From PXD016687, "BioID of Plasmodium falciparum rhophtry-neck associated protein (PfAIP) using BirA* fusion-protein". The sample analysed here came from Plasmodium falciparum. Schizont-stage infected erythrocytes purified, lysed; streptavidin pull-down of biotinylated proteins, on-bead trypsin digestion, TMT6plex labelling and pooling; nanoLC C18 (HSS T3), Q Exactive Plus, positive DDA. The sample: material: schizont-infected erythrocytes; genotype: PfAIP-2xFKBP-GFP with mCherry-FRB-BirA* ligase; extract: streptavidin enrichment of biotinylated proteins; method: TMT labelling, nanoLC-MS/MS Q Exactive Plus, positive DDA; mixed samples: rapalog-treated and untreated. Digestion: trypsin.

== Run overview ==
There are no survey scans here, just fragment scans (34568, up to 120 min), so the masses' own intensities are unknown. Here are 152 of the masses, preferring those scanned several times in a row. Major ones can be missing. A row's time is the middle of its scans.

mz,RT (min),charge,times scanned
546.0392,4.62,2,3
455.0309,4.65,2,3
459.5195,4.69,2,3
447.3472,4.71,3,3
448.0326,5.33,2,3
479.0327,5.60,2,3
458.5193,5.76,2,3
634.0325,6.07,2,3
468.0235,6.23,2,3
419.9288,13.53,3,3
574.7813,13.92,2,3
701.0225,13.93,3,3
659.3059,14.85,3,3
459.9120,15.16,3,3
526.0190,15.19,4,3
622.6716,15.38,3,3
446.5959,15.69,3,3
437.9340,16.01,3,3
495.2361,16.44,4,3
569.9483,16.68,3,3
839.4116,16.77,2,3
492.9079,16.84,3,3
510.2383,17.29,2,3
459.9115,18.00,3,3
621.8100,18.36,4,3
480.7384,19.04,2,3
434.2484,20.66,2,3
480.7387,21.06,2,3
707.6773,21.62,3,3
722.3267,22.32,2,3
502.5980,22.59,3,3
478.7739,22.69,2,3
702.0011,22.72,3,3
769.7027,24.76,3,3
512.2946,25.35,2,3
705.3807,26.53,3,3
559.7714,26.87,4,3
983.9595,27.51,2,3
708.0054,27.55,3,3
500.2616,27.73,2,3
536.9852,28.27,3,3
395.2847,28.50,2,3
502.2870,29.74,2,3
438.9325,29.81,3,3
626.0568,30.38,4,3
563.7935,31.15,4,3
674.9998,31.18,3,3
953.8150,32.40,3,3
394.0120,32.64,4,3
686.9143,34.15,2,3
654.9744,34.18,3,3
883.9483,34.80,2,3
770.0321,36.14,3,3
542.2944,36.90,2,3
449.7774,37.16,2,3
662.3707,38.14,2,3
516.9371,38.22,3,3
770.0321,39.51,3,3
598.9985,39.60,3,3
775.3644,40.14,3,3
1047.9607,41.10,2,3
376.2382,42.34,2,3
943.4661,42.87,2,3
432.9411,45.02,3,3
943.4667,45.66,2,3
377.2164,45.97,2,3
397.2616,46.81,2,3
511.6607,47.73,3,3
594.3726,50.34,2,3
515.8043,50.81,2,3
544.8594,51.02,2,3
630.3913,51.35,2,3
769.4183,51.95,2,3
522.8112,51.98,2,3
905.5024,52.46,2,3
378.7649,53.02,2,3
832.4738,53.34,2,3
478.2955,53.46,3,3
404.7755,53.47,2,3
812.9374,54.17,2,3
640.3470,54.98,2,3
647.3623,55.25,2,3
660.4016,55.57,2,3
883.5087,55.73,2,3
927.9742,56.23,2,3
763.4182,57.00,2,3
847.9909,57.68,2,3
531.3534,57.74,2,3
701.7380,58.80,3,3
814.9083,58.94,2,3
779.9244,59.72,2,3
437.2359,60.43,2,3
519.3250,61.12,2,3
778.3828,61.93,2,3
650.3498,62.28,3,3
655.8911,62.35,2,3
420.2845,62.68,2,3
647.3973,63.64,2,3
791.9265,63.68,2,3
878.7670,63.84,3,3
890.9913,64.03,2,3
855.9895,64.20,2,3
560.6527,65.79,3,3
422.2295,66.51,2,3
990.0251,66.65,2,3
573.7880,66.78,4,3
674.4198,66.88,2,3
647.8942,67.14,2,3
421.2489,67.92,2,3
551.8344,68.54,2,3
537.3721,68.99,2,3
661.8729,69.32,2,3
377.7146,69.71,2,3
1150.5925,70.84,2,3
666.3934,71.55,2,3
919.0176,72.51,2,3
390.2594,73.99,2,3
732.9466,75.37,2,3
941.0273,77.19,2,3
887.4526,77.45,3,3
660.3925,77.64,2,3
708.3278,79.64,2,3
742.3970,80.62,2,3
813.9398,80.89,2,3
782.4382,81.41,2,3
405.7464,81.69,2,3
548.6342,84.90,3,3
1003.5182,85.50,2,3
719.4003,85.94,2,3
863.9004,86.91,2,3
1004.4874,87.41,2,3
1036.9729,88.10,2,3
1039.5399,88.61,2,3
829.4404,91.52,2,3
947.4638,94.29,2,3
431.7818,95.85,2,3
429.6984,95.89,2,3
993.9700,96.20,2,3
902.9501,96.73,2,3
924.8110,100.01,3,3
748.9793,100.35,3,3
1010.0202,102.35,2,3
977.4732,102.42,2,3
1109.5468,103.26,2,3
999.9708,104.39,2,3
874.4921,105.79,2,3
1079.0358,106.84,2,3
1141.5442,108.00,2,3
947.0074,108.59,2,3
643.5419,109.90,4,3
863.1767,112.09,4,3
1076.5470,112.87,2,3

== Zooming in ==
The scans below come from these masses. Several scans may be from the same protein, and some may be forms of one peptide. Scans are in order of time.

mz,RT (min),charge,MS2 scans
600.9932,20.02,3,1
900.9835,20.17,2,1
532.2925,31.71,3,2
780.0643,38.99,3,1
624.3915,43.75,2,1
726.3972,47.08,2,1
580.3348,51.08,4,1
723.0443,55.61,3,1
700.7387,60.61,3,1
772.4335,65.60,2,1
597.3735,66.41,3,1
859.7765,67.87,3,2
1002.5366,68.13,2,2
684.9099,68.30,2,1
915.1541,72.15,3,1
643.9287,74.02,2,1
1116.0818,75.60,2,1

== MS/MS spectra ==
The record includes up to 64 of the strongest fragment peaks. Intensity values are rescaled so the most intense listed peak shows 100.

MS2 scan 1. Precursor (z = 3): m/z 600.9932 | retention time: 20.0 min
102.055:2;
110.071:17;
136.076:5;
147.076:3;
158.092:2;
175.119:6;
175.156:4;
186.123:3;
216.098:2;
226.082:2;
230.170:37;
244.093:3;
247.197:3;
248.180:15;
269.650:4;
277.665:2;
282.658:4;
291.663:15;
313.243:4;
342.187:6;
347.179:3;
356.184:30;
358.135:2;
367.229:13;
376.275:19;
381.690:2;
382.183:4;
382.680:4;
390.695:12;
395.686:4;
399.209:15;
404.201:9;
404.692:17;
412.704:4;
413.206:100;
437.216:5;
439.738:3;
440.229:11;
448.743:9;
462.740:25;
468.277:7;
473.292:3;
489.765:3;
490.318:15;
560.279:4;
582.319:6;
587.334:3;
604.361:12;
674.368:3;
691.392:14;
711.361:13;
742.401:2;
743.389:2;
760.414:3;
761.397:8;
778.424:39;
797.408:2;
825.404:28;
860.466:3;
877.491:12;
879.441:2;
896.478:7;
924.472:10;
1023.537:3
Candidate sequences:
1. [TMT6plex]-HTNENVVSSNNK[TMT6plex]	confident
Source protein: Uncharacterized protein (PF3D7_0704300, A0A143ZVW7)
Ion assignments: Imm-E 102.055, Imm-H 110.071, internal TN 216.098, internal NE-18 226.082, intact tag 230.170, internal NE 244.093, b3-18^2 282.658, b3^2 291.663, b4-18^2 347.179, b4^2 356.184, internal NEN 358.135, b1 367.229, y1 376.275, b5-18^2 404.201, b5-17^2 404.692, b5^2 413.206, b6^2 462.740, b2 468.277, y2-17 473.292, y2 490.318, b3 582.319, y3-17 587.334, y3 604.361, y4-17 674.368, y4 691.392, b4 711.361, y5-18 760.414, y5-17 761.397, y5 778.424, a5 797.408, b5 825.404, y6-17 860.466, y6 877.491, a6 896.478, b6 924.472, b7 1023.537

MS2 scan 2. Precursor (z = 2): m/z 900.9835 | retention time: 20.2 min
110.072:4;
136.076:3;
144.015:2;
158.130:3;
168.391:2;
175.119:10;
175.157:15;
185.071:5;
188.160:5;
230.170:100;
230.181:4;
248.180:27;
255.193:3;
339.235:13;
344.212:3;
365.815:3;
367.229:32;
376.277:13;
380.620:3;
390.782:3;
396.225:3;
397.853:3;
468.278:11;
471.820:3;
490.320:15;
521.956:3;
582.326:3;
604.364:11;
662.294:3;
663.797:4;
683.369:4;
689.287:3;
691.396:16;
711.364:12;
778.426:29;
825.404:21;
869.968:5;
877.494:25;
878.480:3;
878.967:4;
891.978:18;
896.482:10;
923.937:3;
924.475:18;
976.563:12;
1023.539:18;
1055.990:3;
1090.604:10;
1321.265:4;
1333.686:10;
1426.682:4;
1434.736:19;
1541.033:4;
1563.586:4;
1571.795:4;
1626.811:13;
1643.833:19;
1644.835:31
The same neutral mass as scan 1, at another charge and at about the same time. Shared peaks include that scan's b6, b7, y1, y2, y3, y4, y5 and y6.
Candidate sequences:
1. [TMT6plex]-HTNENVVSSNNK[TMT6plex]	confident
Source protein: Uncharacterized protein (PF3D7_0704300, A0A143ZVW7)
Ion assignments: Imm-H 110.072, intact tag 230.170, a1 339.235, b1 367.229, y1 376.277, b2 468.278, y2 490.320, b3 582.326, y3 604.364, a4 683.369, y4 691.396, b4 711.364, y5 778.426, b5 825.404, y6 877.494, precursor-18^2 891.978, a6 896.482, b6 924.475, y7 976.563, b7 1023.539, y8 1090.604, y10 1333.686, y11 1434.736

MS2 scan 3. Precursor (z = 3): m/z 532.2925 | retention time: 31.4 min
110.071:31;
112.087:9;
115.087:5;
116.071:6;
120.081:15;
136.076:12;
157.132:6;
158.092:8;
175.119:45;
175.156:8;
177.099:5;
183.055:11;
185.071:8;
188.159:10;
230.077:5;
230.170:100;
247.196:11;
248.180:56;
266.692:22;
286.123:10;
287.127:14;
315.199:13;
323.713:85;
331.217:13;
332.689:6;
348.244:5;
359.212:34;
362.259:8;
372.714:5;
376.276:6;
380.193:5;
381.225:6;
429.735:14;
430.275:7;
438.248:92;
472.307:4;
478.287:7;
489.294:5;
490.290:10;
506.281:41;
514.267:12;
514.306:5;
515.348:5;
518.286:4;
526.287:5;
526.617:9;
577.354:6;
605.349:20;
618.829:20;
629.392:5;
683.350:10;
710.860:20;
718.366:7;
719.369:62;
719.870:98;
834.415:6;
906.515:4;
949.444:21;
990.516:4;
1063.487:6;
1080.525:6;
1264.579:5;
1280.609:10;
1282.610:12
Candidate sequences:
1. [TMT6plex]-EFVDNN[Deamidated]NK[TMT6plex]R	confident
Source protein: Uncharacterized protein (PF3D7_0704300, A0A143ZVW7)
Ion assignments: Imm-R-17 112.087, Imm-F 120.081, y1-17 158.092, y1 175.119, internal DN 230.077, intact tag 230.170, y2^2 266.692, y3-17^2 315.199, y3^2 323.713, a1 331.217, b1 359.212, y4-17^2 372.714, y4^2 381.225, y5-17^2 429.735, y5^2 438.248, internal NK[TMT6plex] 472.307, a2 478.287, b2 506.281, y2-17 515.348, precursor-18^3 526.287, precursor-17^3 526.617, a3 577.354, b3 605.349, y8^2 618.829, y3-17 629.392, b5 834.415, b6 949.444, y6 990.516, b7 1063.487

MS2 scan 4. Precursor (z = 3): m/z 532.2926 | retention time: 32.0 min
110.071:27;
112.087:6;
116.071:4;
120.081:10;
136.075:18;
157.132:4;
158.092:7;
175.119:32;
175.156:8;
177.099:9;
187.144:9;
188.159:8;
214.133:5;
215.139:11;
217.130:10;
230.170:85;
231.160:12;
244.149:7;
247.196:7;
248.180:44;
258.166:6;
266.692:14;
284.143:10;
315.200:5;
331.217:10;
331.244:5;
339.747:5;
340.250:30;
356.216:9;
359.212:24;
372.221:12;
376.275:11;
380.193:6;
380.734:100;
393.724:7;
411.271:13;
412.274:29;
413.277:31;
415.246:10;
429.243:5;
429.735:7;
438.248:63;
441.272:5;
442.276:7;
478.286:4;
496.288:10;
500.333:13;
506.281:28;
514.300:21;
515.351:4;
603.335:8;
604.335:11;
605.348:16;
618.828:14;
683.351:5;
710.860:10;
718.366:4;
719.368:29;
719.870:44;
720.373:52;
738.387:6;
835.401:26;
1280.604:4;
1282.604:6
The same precursor as scan 3. A modification may sit on another residue here, which would move the fragments between the two sites. The peaks in common include scan 3's b1, b2, b3, y1, y2^2, y5^2 and y8^2.
Candidate sequences:
1. [TMT6plex]-EFVDN[Deamidated]NNK[TMT6plex]R	fairly confident
Source protein: Uncharacterized protein (PF3D7_0704300, A0A143ZVW7)
Ion assignments: Imm-R-17 112.087, Imm-F 120.081, y1-17 158.092, y1 175.119, intact tag 230.170, y2^2 266.692, y3-17^2 315.200, a1 331.217, b1 359.212, y4-17^2 372.221, y4^2 380.734, y5-17^2 429.735, y5^2 438.248, a2 478.286, b2 506.281, y2-17 515.351, b3 605.348, y8^2 618.828, b4 720.373, b5 835.401

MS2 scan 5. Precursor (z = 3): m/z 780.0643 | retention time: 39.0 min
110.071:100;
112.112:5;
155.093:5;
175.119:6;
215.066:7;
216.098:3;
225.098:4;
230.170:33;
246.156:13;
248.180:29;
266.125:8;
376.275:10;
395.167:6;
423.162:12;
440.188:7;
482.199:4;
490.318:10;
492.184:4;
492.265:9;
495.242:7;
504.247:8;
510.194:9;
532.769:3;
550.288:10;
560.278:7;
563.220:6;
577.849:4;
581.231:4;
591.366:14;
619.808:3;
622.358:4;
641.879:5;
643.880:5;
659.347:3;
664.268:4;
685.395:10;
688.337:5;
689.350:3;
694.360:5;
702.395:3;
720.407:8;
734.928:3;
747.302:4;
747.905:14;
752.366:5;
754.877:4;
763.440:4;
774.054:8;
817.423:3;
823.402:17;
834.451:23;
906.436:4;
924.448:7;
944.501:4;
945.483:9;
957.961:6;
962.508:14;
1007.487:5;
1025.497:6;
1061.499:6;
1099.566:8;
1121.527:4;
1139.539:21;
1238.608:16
Candidate sequences:
1. [TMT6plex]-FDTTETTNVHQNETNK[TMT6plex] selected as M+1	confident
Source protein: Uncharacterized protein (PF3D7_0704300, A0A143ZVW7)
Ion assignments: Imm-H 110.071, internal TN 216.098, intact tag 230.170, internal HQ 266.125, y1 376.275, y2 490.318, b2 492.265, y7^2 550.288, y3 591.366, b10^2 688.337, b4 694.360, y4-18 702.395, y4 720.407, b11^2 752.366, precursor-17^3 774.054, y5-17 817.423, b5 823.402, y5 834.451, b6-18 906.436, b6 924.448, y6-18 944.501, y6-17 945.483, y6 962.508, b7-18 1007.487, b7 1025.497, y7 1099.566, b8-18 1121.527, b8 1139.539, b9 1238.608

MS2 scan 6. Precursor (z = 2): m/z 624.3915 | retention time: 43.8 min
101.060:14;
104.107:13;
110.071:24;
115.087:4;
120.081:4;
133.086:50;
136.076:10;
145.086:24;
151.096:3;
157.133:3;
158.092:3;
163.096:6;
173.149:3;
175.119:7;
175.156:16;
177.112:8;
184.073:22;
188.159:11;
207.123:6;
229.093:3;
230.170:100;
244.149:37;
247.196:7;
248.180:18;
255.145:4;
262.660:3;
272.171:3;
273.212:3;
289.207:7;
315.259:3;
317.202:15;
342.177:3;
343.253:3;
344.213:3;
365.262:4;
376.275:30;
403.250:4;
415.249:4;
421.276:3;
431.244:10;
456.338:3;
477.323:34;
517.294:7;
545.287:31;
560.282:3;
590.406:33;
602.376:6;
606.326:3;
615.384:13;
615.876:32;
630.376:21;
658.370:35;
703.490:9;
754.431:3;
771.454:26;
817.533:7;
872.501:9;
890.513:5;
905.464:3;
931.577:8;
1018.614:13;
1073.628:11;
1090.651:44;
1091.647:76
Candidate sequences:
1. [TMT6plex]-SNNIITK[TMT6plex]	fairly confident
2. [TMT6plex]-SNNLITK[TMT6plex]	doubtful
Source protein: Uncharacterized protein (PF3D7_0704300, A0A143ZVW7)
Ion assignments, assuming the first: intact tag 230.170, a1 289.207, b1 317.202, internal NNI 342.177, y1 376.275, a2 403.250, b2 431.244, y2 477.323, a3 517.294, b3 545.287, y3 590.406, precursor-18^2 615.384, precursor-17^2 615.876, a4 630.376, b4 658.370, y4 703.490, b5-17 754.431, b5 771.454, y5 817.533, b6 872.501, y6 931.577

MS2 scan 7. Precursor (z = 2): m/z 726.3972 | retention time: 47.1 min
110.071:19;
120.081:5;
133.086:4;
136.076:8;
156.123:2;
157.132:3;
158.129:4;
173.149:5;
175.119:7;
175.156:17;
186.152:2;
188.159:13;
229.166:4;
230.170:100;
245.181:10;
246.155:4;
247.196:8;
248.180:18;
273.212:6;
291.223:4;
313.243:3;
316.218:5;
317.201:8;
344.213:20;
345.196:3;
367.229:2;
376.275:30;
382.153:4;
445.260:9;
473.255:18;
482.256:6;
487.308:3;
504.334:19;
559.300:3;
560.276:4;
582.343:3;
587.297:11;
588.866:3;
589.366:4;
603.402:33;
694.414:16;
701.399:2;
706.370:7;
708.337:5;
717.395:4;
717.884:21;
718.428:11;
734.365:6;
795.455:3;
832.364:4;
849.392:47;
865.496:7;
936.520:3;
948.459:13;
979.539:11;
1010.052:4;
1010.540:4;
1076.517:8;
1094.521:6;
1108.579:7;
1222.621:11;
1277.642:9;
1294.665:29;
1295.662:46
Candidate sequences:
1. [TMT6plex]-NENFDVQK[TMT6plex]	confident
Source protein: Uncharacterized protein (PF3D7_0704300, A0A143ZVW7)
Ion assignments: Imm-F 120.081, intact tag 230.170, a1 316.218, b1 344.213, y1 376.275, a2 445.260, b2 473.255, y2-17 487.308, y2 504.334, a3 559.300, b3 587.297, y3 603.402, y4-17 701.399, a4 706.370, precursor-18^2 717.395, precursor-17^2 717.884, y4 718.428, b4 734.365, b5-17 832.364, b5 849.392, y5 865.496, b6 948.459, y6 979.539, b7 1076.517, y7 1108.579

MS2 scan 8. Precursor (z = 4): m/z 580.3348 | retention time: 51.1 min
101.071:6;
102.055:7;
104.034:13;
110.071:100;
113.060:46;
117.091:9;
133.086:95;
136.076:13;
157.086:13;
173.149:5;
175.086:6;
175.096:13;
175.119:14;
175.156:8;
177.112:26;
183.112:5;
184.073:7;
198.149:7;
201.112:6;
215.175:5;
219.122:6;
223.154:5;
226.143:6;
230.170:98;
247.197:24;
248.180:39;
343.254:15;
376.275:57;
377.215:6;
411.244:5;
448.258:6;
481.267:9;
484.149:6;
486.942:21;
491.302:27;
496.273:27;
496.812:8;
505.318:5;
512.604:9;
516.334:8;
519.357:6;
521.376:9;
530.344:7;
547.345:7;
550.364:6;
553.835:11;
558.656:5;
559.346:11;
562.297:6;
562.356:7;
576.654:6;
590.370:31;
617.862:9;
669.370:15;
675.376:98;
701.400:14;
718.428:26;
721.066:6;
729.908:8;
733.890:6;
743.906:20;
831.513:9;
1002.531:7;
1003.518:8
Candidate sequences:
1. [TMT6plex]-IYEK[TMT6plex]NQDHLQVDK[TMT6plex] selected as M+1	confident
Source protein: Uncharacterized protein (PF3D7_0704300, A0A143ZVW7)
Ion assignments: Imm-Q 101.071, Imm-E 102.055, Imm-H 110.071, Imm-Y 136.076, intact tag 230.170, b1 343.254, y1 376.275, y2 491.302, b8^3 496.273, b4^2 496.812, b5^2 553.835, b10^3 576.654, y3 590.370, b6^2 617.862, b7^2 675.376, y4-17 701.400, y4 718.428, b8^2 743.906, y5 831.513

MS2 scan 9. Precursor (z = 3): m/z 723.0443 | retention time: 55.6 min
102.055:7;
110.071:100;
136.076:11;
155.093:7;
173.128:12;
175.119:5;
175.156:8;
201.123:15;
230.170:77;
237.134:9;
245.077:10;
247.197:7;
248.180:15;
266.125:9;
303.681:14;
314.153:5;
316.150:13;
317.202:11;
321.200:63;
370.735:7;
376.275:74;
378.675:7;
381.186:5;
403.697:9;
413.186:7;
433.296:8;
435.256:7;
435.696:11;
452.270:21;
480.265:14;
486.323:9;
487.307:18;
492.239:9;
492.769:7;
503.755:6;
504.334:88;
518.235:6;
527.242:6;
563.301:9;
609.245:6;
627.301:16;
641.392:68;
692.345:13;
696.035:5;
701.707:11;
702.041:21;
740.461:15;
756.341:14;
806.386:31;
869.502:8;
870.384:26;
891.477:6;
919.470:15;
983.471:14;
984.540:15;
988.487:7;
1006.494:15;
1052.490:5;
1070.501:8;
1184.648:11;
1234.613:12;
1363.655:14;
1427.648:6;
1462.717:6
Candidate sequences:
1. [TMT6plex]-SYM[Oxidation]ENISIDEVHQK[TMT6plex]	confident
Source protein: Uncharacterized protein (PF3D7_0704300, A0A143ZVW7)
Ion assignments: Imm-E 102.055, Imm-H 110.071, Imm-Y 136.076, internal IS-28 173.128, internal IS 201.123, intact tag 230.170, internal VH 237.134, internal DE 245.077, internal HQ 266.125, internal SID 316.150, b1 317.202, y3^2 321.200, y4^2 370.735, y1 376.275, y5^2 435.256, a2 452.270, b2 480.265, y2-18 486.323, y2-17 487.307, y6^2 492.769, y2 504.334, b3-64 563.301, b3 627.301, y3 641.392, b4-64 692.345, precursor-64^3 701.707, precursor-64^3 M+1 702.041, y4 740.461, b4 756.341, b5-64 806.386, y5 869.502, b5 870.384, b6-64 919.470, b6 983.471, b7-18 1052.490, b7 1070.501, y8 1184.648, b9-64 1234.613, b10-64 1363.655, b10 1427.648, b11-64 1462.717

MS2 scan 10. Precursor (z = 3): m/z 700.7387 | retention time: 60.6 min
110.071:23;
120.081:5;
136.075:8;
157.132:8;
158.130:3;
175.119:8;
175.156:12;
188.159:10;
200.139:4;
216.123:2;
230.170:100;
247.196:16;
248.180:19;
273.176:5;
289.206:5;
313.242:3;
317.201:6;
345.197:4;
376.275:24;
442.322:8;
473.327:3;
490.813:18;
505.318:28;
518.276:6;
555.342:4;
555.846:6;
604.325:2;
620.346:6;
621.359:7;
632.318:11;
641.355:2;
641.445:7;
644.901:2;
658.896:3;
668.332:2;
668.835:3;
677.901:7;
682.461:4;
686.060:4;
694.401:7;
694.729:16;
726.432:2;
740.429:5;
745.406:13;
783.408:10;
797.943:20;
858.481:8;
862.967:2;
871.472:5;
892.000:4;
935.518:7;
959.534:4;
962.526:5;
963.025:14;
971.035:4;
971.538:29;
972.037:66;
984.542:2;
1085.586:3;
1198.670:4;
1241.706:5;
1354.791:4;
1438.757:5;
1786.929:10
Candidate sequences:
1. [TMT6plex]-SSNNIITK[TMT6plex]YDEK[TMT6plex] selected as M+1	confident
Source protein: Uncharacterized protein (PF3D7_0704300, A0A143ZVW7)
Ion assignments: Imm-Y 136.075, intact tag 230.170, a1 289.206, b1 317.201, y1 376.275, y2 505.318, b3 518.276, a4 604.325, y3 620.346, y6^2 621.359, b4 632.318, b8^2 658.896, y7^2 677.901, precursor-18^3 694.401, precursor-17^3 694.729, b9^2 740.429, b5 745.406, y4 783.408, b10^2 797.943, b6 858.481, y11^2 892.000, b7 959.534, y6 1241.706, y7 1354.791

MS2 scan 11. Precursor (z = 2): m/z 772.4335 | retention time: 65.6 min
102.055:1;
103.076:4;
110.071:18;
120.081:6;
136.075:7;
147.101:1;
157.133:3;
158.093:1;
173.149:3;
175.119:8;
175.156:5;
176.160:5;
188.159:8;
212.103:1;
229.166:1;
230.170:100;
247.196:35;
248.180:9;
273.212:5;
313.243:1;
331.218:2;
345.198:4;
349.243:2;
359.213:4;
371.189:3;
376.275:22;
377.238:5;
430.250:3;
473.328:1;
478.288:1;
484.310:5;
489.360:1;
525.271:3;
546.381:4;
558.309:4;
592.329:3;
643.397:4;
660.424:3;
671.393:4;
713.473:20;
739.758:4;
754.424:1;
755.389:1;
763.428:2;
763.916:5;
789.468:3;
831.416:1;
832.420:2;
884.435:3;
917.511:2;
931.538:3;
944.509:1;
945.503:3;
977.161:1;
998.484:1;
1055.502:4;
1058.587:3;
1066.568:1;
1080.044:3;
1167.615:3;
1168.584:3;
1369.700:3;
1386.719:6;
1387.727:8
Candidate sequences:
1. [TMT6plex]-FTNYENGIK[TMT6plex]	confident
Source protein: Eukaryotic translation initiation factor 3 subunit G (PF3D7_0815600, Q8IAZ3)
Ion assignments: Imm-E 102.055, Imm-F 120.081, Imm-Y 136.075, intact tag 230.170, a1 349.243, y1 376.275, b1 377.238, b2 478.288, y2 489.360, y7-17^2 525.271, y3 546.381, b3 592.329, y4-17 643.397, y4 660.424, b4 755.389, precursor-18^2 763.428, precursor-17^2 763.916, y5 789.468, b5 884.435, b6 998.484, b7 1055.502, y7 1066.568, y8 1167.615, b8 1168.584

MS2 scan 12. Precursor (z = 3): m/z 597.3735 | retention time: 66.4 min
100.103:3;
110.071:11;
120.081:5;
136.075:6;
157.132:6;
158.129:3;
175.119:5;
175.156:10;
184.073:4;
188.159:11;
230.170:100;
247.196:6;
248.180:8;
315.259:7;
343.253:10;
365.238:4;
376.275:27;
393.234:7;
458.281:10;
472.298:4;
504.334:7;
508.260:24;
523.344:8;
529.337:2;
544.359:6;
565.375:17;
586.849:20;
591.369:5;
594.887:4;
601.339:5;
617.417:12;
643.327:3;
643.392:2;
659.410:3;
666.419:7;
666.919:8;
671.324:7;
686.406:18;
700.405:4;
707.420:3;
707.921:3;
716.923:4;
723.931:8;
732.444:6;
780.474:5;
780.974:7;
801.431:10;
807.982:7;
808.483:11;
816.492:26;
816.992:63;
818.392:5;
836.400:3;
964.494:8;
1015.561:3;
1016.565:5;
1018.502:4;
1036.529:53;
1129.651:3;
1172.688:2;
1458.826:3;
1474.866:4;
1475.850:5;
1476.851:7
Candidate sequences:
1. [TMT6plex]-LEEVK[TMT6plex]DIQK[TMT6plex] selected as M+1	confident
Source protein: RuvB-like helicase (PF3D7_1362200, Q8ID85)
Ion assignments: intact tag 230.170, a1 315.259, b1 343.253, y1 376.275, b2 472.298, y2 504.334, b5^2 529.337, b6^2 586.849, precursor-17^3 591.369, y6^2 594.887, b3 601.339, y3 617.417, b7^2 643.392, y7^2 659.410, b4 700.405, b8^2 707.420, b8^2 M+1 707.921, y8^2 723.931, y4 732.444, b6 1172.688

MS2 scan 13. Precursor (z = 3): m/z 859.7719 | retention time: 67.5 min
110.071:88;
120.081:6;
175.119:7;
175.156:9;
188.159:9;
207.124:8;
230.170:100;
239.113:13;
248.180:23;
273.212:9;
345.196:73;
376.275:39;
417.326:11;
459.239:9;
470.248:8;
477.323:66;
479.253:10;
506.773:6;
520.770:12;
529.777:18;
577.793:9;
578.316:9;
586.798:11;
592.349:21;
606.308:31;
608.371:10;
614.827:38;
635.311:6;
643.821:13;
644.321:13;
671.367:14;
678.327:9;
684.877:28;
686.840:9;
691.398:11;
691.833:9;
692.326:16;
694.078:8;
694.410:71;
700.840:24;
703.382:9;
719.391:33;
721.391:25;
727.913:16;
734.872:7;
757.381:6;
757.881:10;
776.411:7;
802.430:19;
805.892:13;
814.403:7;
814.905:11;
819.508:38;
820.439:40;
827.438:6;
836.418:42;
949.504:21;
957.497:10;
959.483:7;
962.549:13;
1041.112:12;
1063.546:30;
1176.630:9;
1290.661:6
Candidate sequences:
1. [TMT6plex]-N[Deamidated]NFITHTNNNLNIDEDTK[TMT6plex] selected as M+1	fairly confident
Source protein: Uncharacterized protein (PF3D7_0704300, A0A143ZVW7)
Ion assignments: Imm-H 110.071, Imm-F 120.081, intact tag 230.170, internal TH 239.113, b1 345.196, y1 376.275, b2 459.239, b6-18^2 470.248, y2 477.323, b6^2 479.253, b7-18^2 520.770, b7^2 529.777, b8-18^2 577.793, a3 578.316, b8^2 586.798, y3 592.349, b3 606.308, b9-17^2 635.311, b9^2 643.821, b9^2 M+1 644.321, a4 691.398, b10-18^2 691.833, b10-17^2 692.326, b10^2 700.840, y4-18 703.382, b4 719.391, y4 721.391, b11^2 757.381, b11^2 M+1 757.881, b5-18 802.430, b12-17^2 805.892, b12^2 814.403, b12^2 M+1 814.905, b5 820.439, y5 836.418, y6 949.504, b6 957.497, y7 1063.546, y8 1176.630, y9 1290.661

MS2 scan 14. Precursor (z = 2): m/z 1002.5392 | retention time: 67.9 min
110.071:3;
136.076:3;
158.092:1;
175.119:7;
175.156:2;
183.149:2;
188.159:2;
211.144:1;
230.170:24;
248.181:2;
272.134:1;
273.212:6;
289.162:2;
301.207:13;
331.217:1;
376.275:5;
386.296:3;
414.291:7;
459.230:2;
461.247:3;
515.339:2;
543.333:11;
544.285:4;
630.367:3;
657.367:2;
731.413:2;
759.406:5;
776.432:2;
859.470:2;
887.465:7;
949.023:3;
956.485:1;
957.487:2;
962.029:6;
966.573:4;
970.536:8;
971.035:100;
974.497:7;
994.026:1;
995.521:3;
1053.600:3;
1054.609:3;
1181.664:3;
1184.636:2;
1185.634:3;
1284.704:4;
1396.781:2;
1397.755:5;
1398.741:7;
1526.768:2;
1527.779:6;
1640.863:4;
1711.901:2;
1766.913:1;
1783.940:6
Candidate sequences:
1. [TMT6plex]-ALESEQSPIVIM[Oxidation]ATNR	confident
Source protein: RuvB-like helicase (PF3D7_1362200, Q8ID85)
Ion assignments: y1-17 158.092, y1 175.119, intact tag 230.170, y2-17 272.134, a1 273.212, y2 289.162, b1 301.207, a2 386.296, b2 414.291, y4 461.247, a3 515.339, b3 543.333, y5-64 544.285, b4 630.367, y6-64 657.367, a5 731.413, b5 759.406, a6 859.470, b6 887.465, b7-18 956.485, y9-64 966.573, precursor-64^2 970.536, b7 974.497, precursor-17^2 994.026, y10-64 1053.600, y10-64 M+1 1054.609, y11-64 1181.664, b9 1184.636, b9 M+1 1185.634, b11 1396.781

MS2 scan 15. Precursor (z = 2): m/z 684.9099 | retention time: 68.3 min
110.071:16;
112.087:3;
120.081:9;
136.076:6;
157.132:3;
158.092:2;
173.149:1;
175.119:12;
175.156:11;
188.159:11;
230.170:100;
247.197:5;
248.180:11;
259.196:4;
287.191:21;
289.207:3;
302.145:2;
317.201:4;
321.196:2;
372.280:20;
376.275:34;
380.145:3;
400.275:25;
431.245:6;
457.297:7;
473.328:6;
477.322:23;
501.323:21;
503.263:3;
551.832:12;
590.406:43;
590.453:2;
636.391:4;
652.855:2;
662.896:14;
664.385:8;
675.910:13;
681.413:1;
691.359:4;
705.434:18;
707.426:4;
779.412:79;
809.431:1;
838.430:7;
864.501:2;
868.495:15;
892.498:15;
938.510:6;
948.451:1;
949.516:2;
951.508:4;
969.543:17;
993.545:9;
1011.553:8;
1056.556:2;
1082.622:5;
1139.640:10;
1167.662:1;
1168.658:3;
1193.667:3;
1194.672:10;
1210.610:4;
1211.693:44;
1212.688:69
Candidate sequences:
1. [TMT6plex]-GLTYDITK[TMT6plex]	confident
Source protein: Uncharacterized protein (PF3D7_0704300, A0A143ZVW7)
Ion assignments: Imm-Y 136.076, intact tag 230.170, a1 259.196, b1 287.191, a2 372.280, y1 376.275, internal TYD 380.145, b2 400.275, a3 473.328, y2 477.322, b3 501.323, y3 590.406, a4 636.391, b4 664.385, precursor-18^2 675.910, y4 705.434, b5 779.412, a6 864.501, y5 868.495, b6 892.498, y6 969.543, b7 993.545, y7 1082.622

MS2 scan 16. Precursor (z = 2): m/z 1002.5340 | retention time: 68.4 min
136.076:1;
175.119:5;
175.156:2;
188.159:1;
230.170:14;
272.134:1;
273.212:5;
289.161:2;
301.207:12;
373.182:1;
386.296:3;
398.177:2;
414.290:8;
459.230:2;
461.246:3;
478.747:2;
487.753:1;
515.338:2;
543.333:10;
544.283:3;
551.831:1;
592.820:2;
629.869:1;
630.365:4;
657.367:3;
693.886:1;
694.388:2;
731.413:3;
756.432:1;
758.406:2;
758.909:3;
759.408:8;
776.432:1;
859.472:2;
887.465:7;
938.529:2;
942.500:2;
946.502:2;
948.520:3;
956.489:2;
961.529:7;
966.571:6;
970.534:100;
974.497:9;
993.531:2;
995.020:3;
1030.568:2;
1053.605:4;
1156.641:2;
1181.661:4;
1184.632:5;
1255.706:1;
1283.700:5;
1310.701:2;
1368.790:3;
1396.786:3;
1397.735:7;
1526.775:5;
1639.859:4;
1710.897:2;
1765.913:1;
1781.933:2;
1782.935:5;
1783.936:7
Same precursor as scan 14. The peaks in common include that scan's b5, b6, b7, b9, b11, y1, y2 and y4.
Candidate sequences:
1. [TMT6plex]-ALESEQSPIVIM[Oxidation]ATNR	confident
Source protein: RuvB-like helicase (PF3D7_1362200, Q8ID85)
Ion assignments: y1 175.119, intact tag 230.170, y2-17 272.134, a1 273.212, y2 289.161, b1 301.207, y3-17 373.182, a2 386.296, b2 414.290, y4 461.246, a3 515.338, b3 543.333, y5-64 544.283, b4 630.365, y6-64 657.367, a5 731.413, y7-64 756.432, b5 759.408, a6 859.472, b6 887.465, a7 946.502, b7-18 956.489, y9-64 966.571, precursor-64^2 970.534, b7 974.497, precursor-18^2 993.531, y9 1030.568, y10-64 1053.605, a9 1156.641, y11-64 1181.661, b9 1184.632, a10 1255.706, b10 1283.700, y12-64 1310.701, a11 1368.790, b11 1396.786, y13-64 1397.735, y14-64 1526.775, y15-64 1639.859

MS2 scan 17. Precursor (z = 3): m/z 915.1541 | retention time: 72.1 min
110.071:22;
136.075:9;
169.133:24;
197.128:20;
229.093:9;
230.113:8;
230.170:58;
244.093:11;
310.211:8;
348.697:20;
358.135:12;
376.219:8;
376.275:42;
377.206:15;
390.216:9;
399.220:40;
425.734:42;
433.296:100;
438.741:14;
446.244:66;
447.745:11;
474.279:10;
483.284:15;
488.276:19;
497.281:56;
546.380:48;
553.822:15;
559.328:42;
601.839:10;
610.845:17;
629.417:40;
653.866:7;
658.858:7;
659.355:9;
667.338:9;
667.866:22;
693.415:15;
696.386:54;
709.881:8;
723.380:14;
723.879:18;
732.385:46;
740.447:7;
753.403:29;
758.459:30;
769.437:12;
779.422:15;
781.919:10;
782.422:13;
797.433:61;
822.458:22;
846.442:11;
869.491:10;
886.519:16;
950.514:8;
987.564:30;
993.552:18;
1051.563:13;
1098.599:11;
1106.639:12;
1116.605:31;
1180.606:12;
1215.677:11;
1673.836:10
Candidate sequences:
1. [TMT6plex]-TDIHTPVLNNEVETQEM[Oxidation]LGK[TMT6plex] selected as M+1	confident
Source protein: Uncharacterized protein (PF3D7_0704300, A0A143ZVW7)
Ion assignments: Imm-H 110.071, internal PV-28 169.133, internal PV 197.128, internal NN 229.093, internal TQ 230.113, intact tag 230.170, internal NE 244.093, internal PVL 310.211, b4^2 348.697, internal NNE 358.135, y1 376.275, b5-18^2 390.216, b5^2 399.220, y2 433.296, b6-18^2 438.741, b2 446.244, b6^2 447.745, b7-18^2 488.276, b7^2 497.281, y3 546.380, b8^2 553.822, b3 559.328, b9-18^2 601.839, b9^2 610.845, y4-64 629.417, b10-18^2 658.858, b10-17^2 659.355, internal PVLNNE 667.338, b10^2 667.866, y4 693.415, b4 696.386, b11-18^2 723.380, b11-17^2 723.879, b11^2 732.385, y5-64 758.459, a5 769.437, b5-18 779.422, b12^2 781.919, b12^2 M+1 782.422, b5 797.433, y5 822.458, b13^2 846.442, y6-64 886.519, y6 950.514, y7-64 987.564, b7 993.552, y7 1051.563, b8 1106.639, y8-64 1116.605, y8 1180.606, y9-64 1215.677

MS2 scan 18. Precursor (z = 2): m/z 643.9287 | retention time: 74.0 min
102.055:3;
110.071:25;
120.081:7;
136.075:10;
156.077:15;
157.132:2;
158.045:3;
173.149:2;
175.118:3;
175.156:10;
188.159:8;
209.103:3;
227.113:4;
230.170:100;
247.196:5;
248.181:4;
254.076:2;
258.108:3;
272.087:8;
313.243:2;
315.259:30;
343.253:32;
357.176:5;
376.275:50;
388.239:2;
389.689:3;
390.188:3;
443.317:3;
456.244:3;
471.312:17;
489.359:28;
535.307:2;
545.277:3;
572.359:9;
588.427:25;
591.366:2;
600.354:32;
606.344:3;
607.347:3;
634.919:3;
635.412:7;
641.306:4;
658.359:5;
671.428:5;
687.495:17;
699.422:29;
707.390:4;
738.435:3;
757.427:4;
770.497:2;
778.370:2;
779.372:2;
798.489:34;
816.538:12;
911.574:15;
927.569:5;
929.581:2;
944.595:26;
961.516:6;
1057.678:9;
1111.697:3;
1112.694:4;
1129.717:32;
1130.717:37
Candidate sequences:
1. [TMT6plex]-IQEVVIK[TMT6plex]	confident
Source protein: Eukaryotic translation initiation factor 3 subunit G (PF3D7_0815600, Q8IAZ3)
Ion assignments: Imm-E 102.055, intact tag 230.170, internal QE 258.108, a1 315.259, b1 343.253, internal QEV 357.176, y1 376.275, a2 443.317, internal QEVV 456.244, b2 471.312, y2 489.359, a3 572.359, y3 588.427, b3 600.354, precursor-18^2 634.919, precursor-17^2 635.412, a4 671.428, y4 687.495, b4 699.422, a5 770.497, b5 798.489, y5 816.538, b6 911.574, y6-17 927.569, y6 944.595

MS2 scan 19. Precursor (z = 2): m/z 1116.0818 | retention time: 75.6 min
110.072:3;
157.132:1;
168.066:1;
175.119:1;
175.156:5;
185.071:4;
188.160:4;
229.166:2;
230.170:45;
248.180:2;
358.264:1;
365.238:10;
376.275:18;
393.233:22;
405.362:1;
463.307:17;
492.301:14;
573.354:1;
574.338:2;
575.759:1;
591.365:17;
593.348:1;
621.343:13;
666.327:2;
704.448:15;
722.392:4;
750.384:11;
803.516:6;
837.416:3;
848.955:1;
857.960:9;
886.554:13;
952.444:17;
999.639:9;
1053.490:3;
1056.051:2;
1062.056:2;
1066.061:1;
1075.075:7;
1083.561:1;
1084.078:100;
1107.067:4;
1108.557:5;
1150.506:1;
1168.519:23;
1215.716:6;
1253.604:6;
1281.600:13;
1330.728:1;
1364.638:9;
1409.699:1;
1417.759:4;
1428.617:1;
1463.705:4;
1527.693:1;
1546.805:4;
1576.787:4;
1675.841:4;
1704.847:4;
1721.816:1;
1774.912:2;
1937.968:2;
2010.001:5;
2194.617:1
Candidate sequences:
1. [TMT6plex]-YVEESDTDIM[Oxidation]VIQSK[TMT6plex]	confident
Source protein: Alpha/beta-hydrolase, putative (PF3D7_1328500, A0A5K1K859)
Ion assignments: intact tag 230.170, y1-18 358.264, a1 365.238, y1 376.275, b1 393.233, y2 463.307, b2 492.301, y3-18 573.354, y3-17 574.338, y3 591.365, a3 593.348, b3 621.343, y4 704.448, a4 722.392, b4 750.384, y5 803.516, b5 837.416, y6-64 886.554, b6 952.444, y7-64 999.639, b7 1053.490, precursor-64^2 1084.078, precursor-18^2 1107.067, b8-18 1150.506, b8 1168.519, y9-64 1215.716, a9 1253.604, b9 1281.600, b10-64 1364.638, b11-64 1463.705, b11 1527.693, y12-64 1546.805, b12-64 1576.787, b13-64 1704.847, y14-64 1774.912

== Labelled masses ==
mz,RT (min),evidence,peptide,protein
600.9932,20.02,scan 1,[TMT6plex]-HTNENVVSSNNK[TMT6plex],Uncharacterized protein (A0A143ZVW7)
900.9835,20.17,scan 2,[TMT6plex]-HTNENVVSSNNK[TMT6plex],Uncharacterized protein (A0A143ZVW7)
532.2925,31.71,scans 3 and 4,[TMT6plex]-EFVDNN[Deamidated]NK[TMT6plex]R,Uncharacterized protein (A0A143ZVW7)
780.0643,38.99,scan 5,[TMT6plex]-FDTTETTNVHQNETNK[TMT6plex] selected as M+1,Uncharacterized protein (A0A143ZVW7)
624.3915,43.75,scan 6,[TMT6plex]-SNNIITK[TMT6plex],Uncharacterized protein (A0A143ZVW7)
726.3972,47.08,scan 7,[TMT6plex]-NENFDVQK[TMT6plex],Uncharacterized protein (A0A143ZVW7)
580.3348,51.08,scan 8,[TMT6plex]-IYEK[TMT6plex]NQDHLQVDK[TMT6plex] selected as M+1,Uncharacterized protein (A0A143ZVW7)
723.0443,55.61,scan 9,[TMT6plex]-SYM[Oxidation]ENISIDEVHQK[TMT6plex],Uncharacterized protein (A0A143ZVW7)
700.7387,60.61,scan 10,[TMT6plex]-SSNNIITK[TMT6plex]YDEK[TMT6plex] selected as M+1,Uncharacterized protein (A0A143ZVW7)
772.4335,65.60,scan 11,[TMT6plex]-FTNYENGIK[TMT6plex],Eukaryotic translation initiation factor 3 subunit G (Q8IAZ3)
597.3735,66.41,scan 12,[TMT6plex]-LEEVK[TMT6plex]DIQK[TMT6plex] selected as M+1,RuvB-like helicase (Q8ID85)
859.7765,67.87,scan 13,[TMT6plex]-N[Deamidated]NFITHTNNNLNIDEDTK[TMT6plex] selected as M+1,Uncharacterized protein (A0A143ZVW7)
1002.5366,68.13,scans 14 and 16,[TMT6plex]-ALESEQSPIVIM[Oxidation]ATNR,RuvB-like helicase (Q8ID85)
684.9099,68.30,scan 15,[TMT6plex]-GLTYDITK[TMT6plex],Uncharacterized protein (A0A143ZVW7)
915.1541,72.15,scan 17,[TMT6plex]-TDIHTPVLNNEVETQEM[Oxidation]LGK[TMT6plex] selected as M+1,Uncharacterized protein (A0A143ZVW7)
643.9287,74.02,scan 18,[TMT6plex]-IQEVVIK[TMT6plex],Eukaryotic translation initiation factor 3 subunit G (Q8IAZ3)
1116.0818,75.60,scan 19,[TMT6plex]-YVEESDTDIM[Oxidation]VIQSK[TMT6plex],"Alpha/beta-hydrolase, putative (A0A5K1K859)"

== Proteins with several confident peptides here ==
- Scans 1, 2, 3, 4, 5, 6, 7, 8, 9, 10, 13, 15 and 17: 11 peptides of Uncharacterized protein (PF3D7_0704300, A0A143ZVW7). These scans cover residues 320-328, 523-530, 568-585, 925-938, 973-985, 1094-1105, 1143-1154, 1190-1197, 1762-1781 and 1822-1837 of its 1852 residues.
- Scans 11 and 18: 2 peptides of Eukaryotic translation initiation factor 3 subunit G (PF3D7_0815600, Q8IAZ3). These scans cover residues 46-54 and 74-80 of its 268 residues.
- Scans 12, 14 and 16: 2 peptides of RuvB-like helicase (PF3D7_1362200, Q8ID85). These scans cover residues 3-11 and 312-327 of its 483 residues.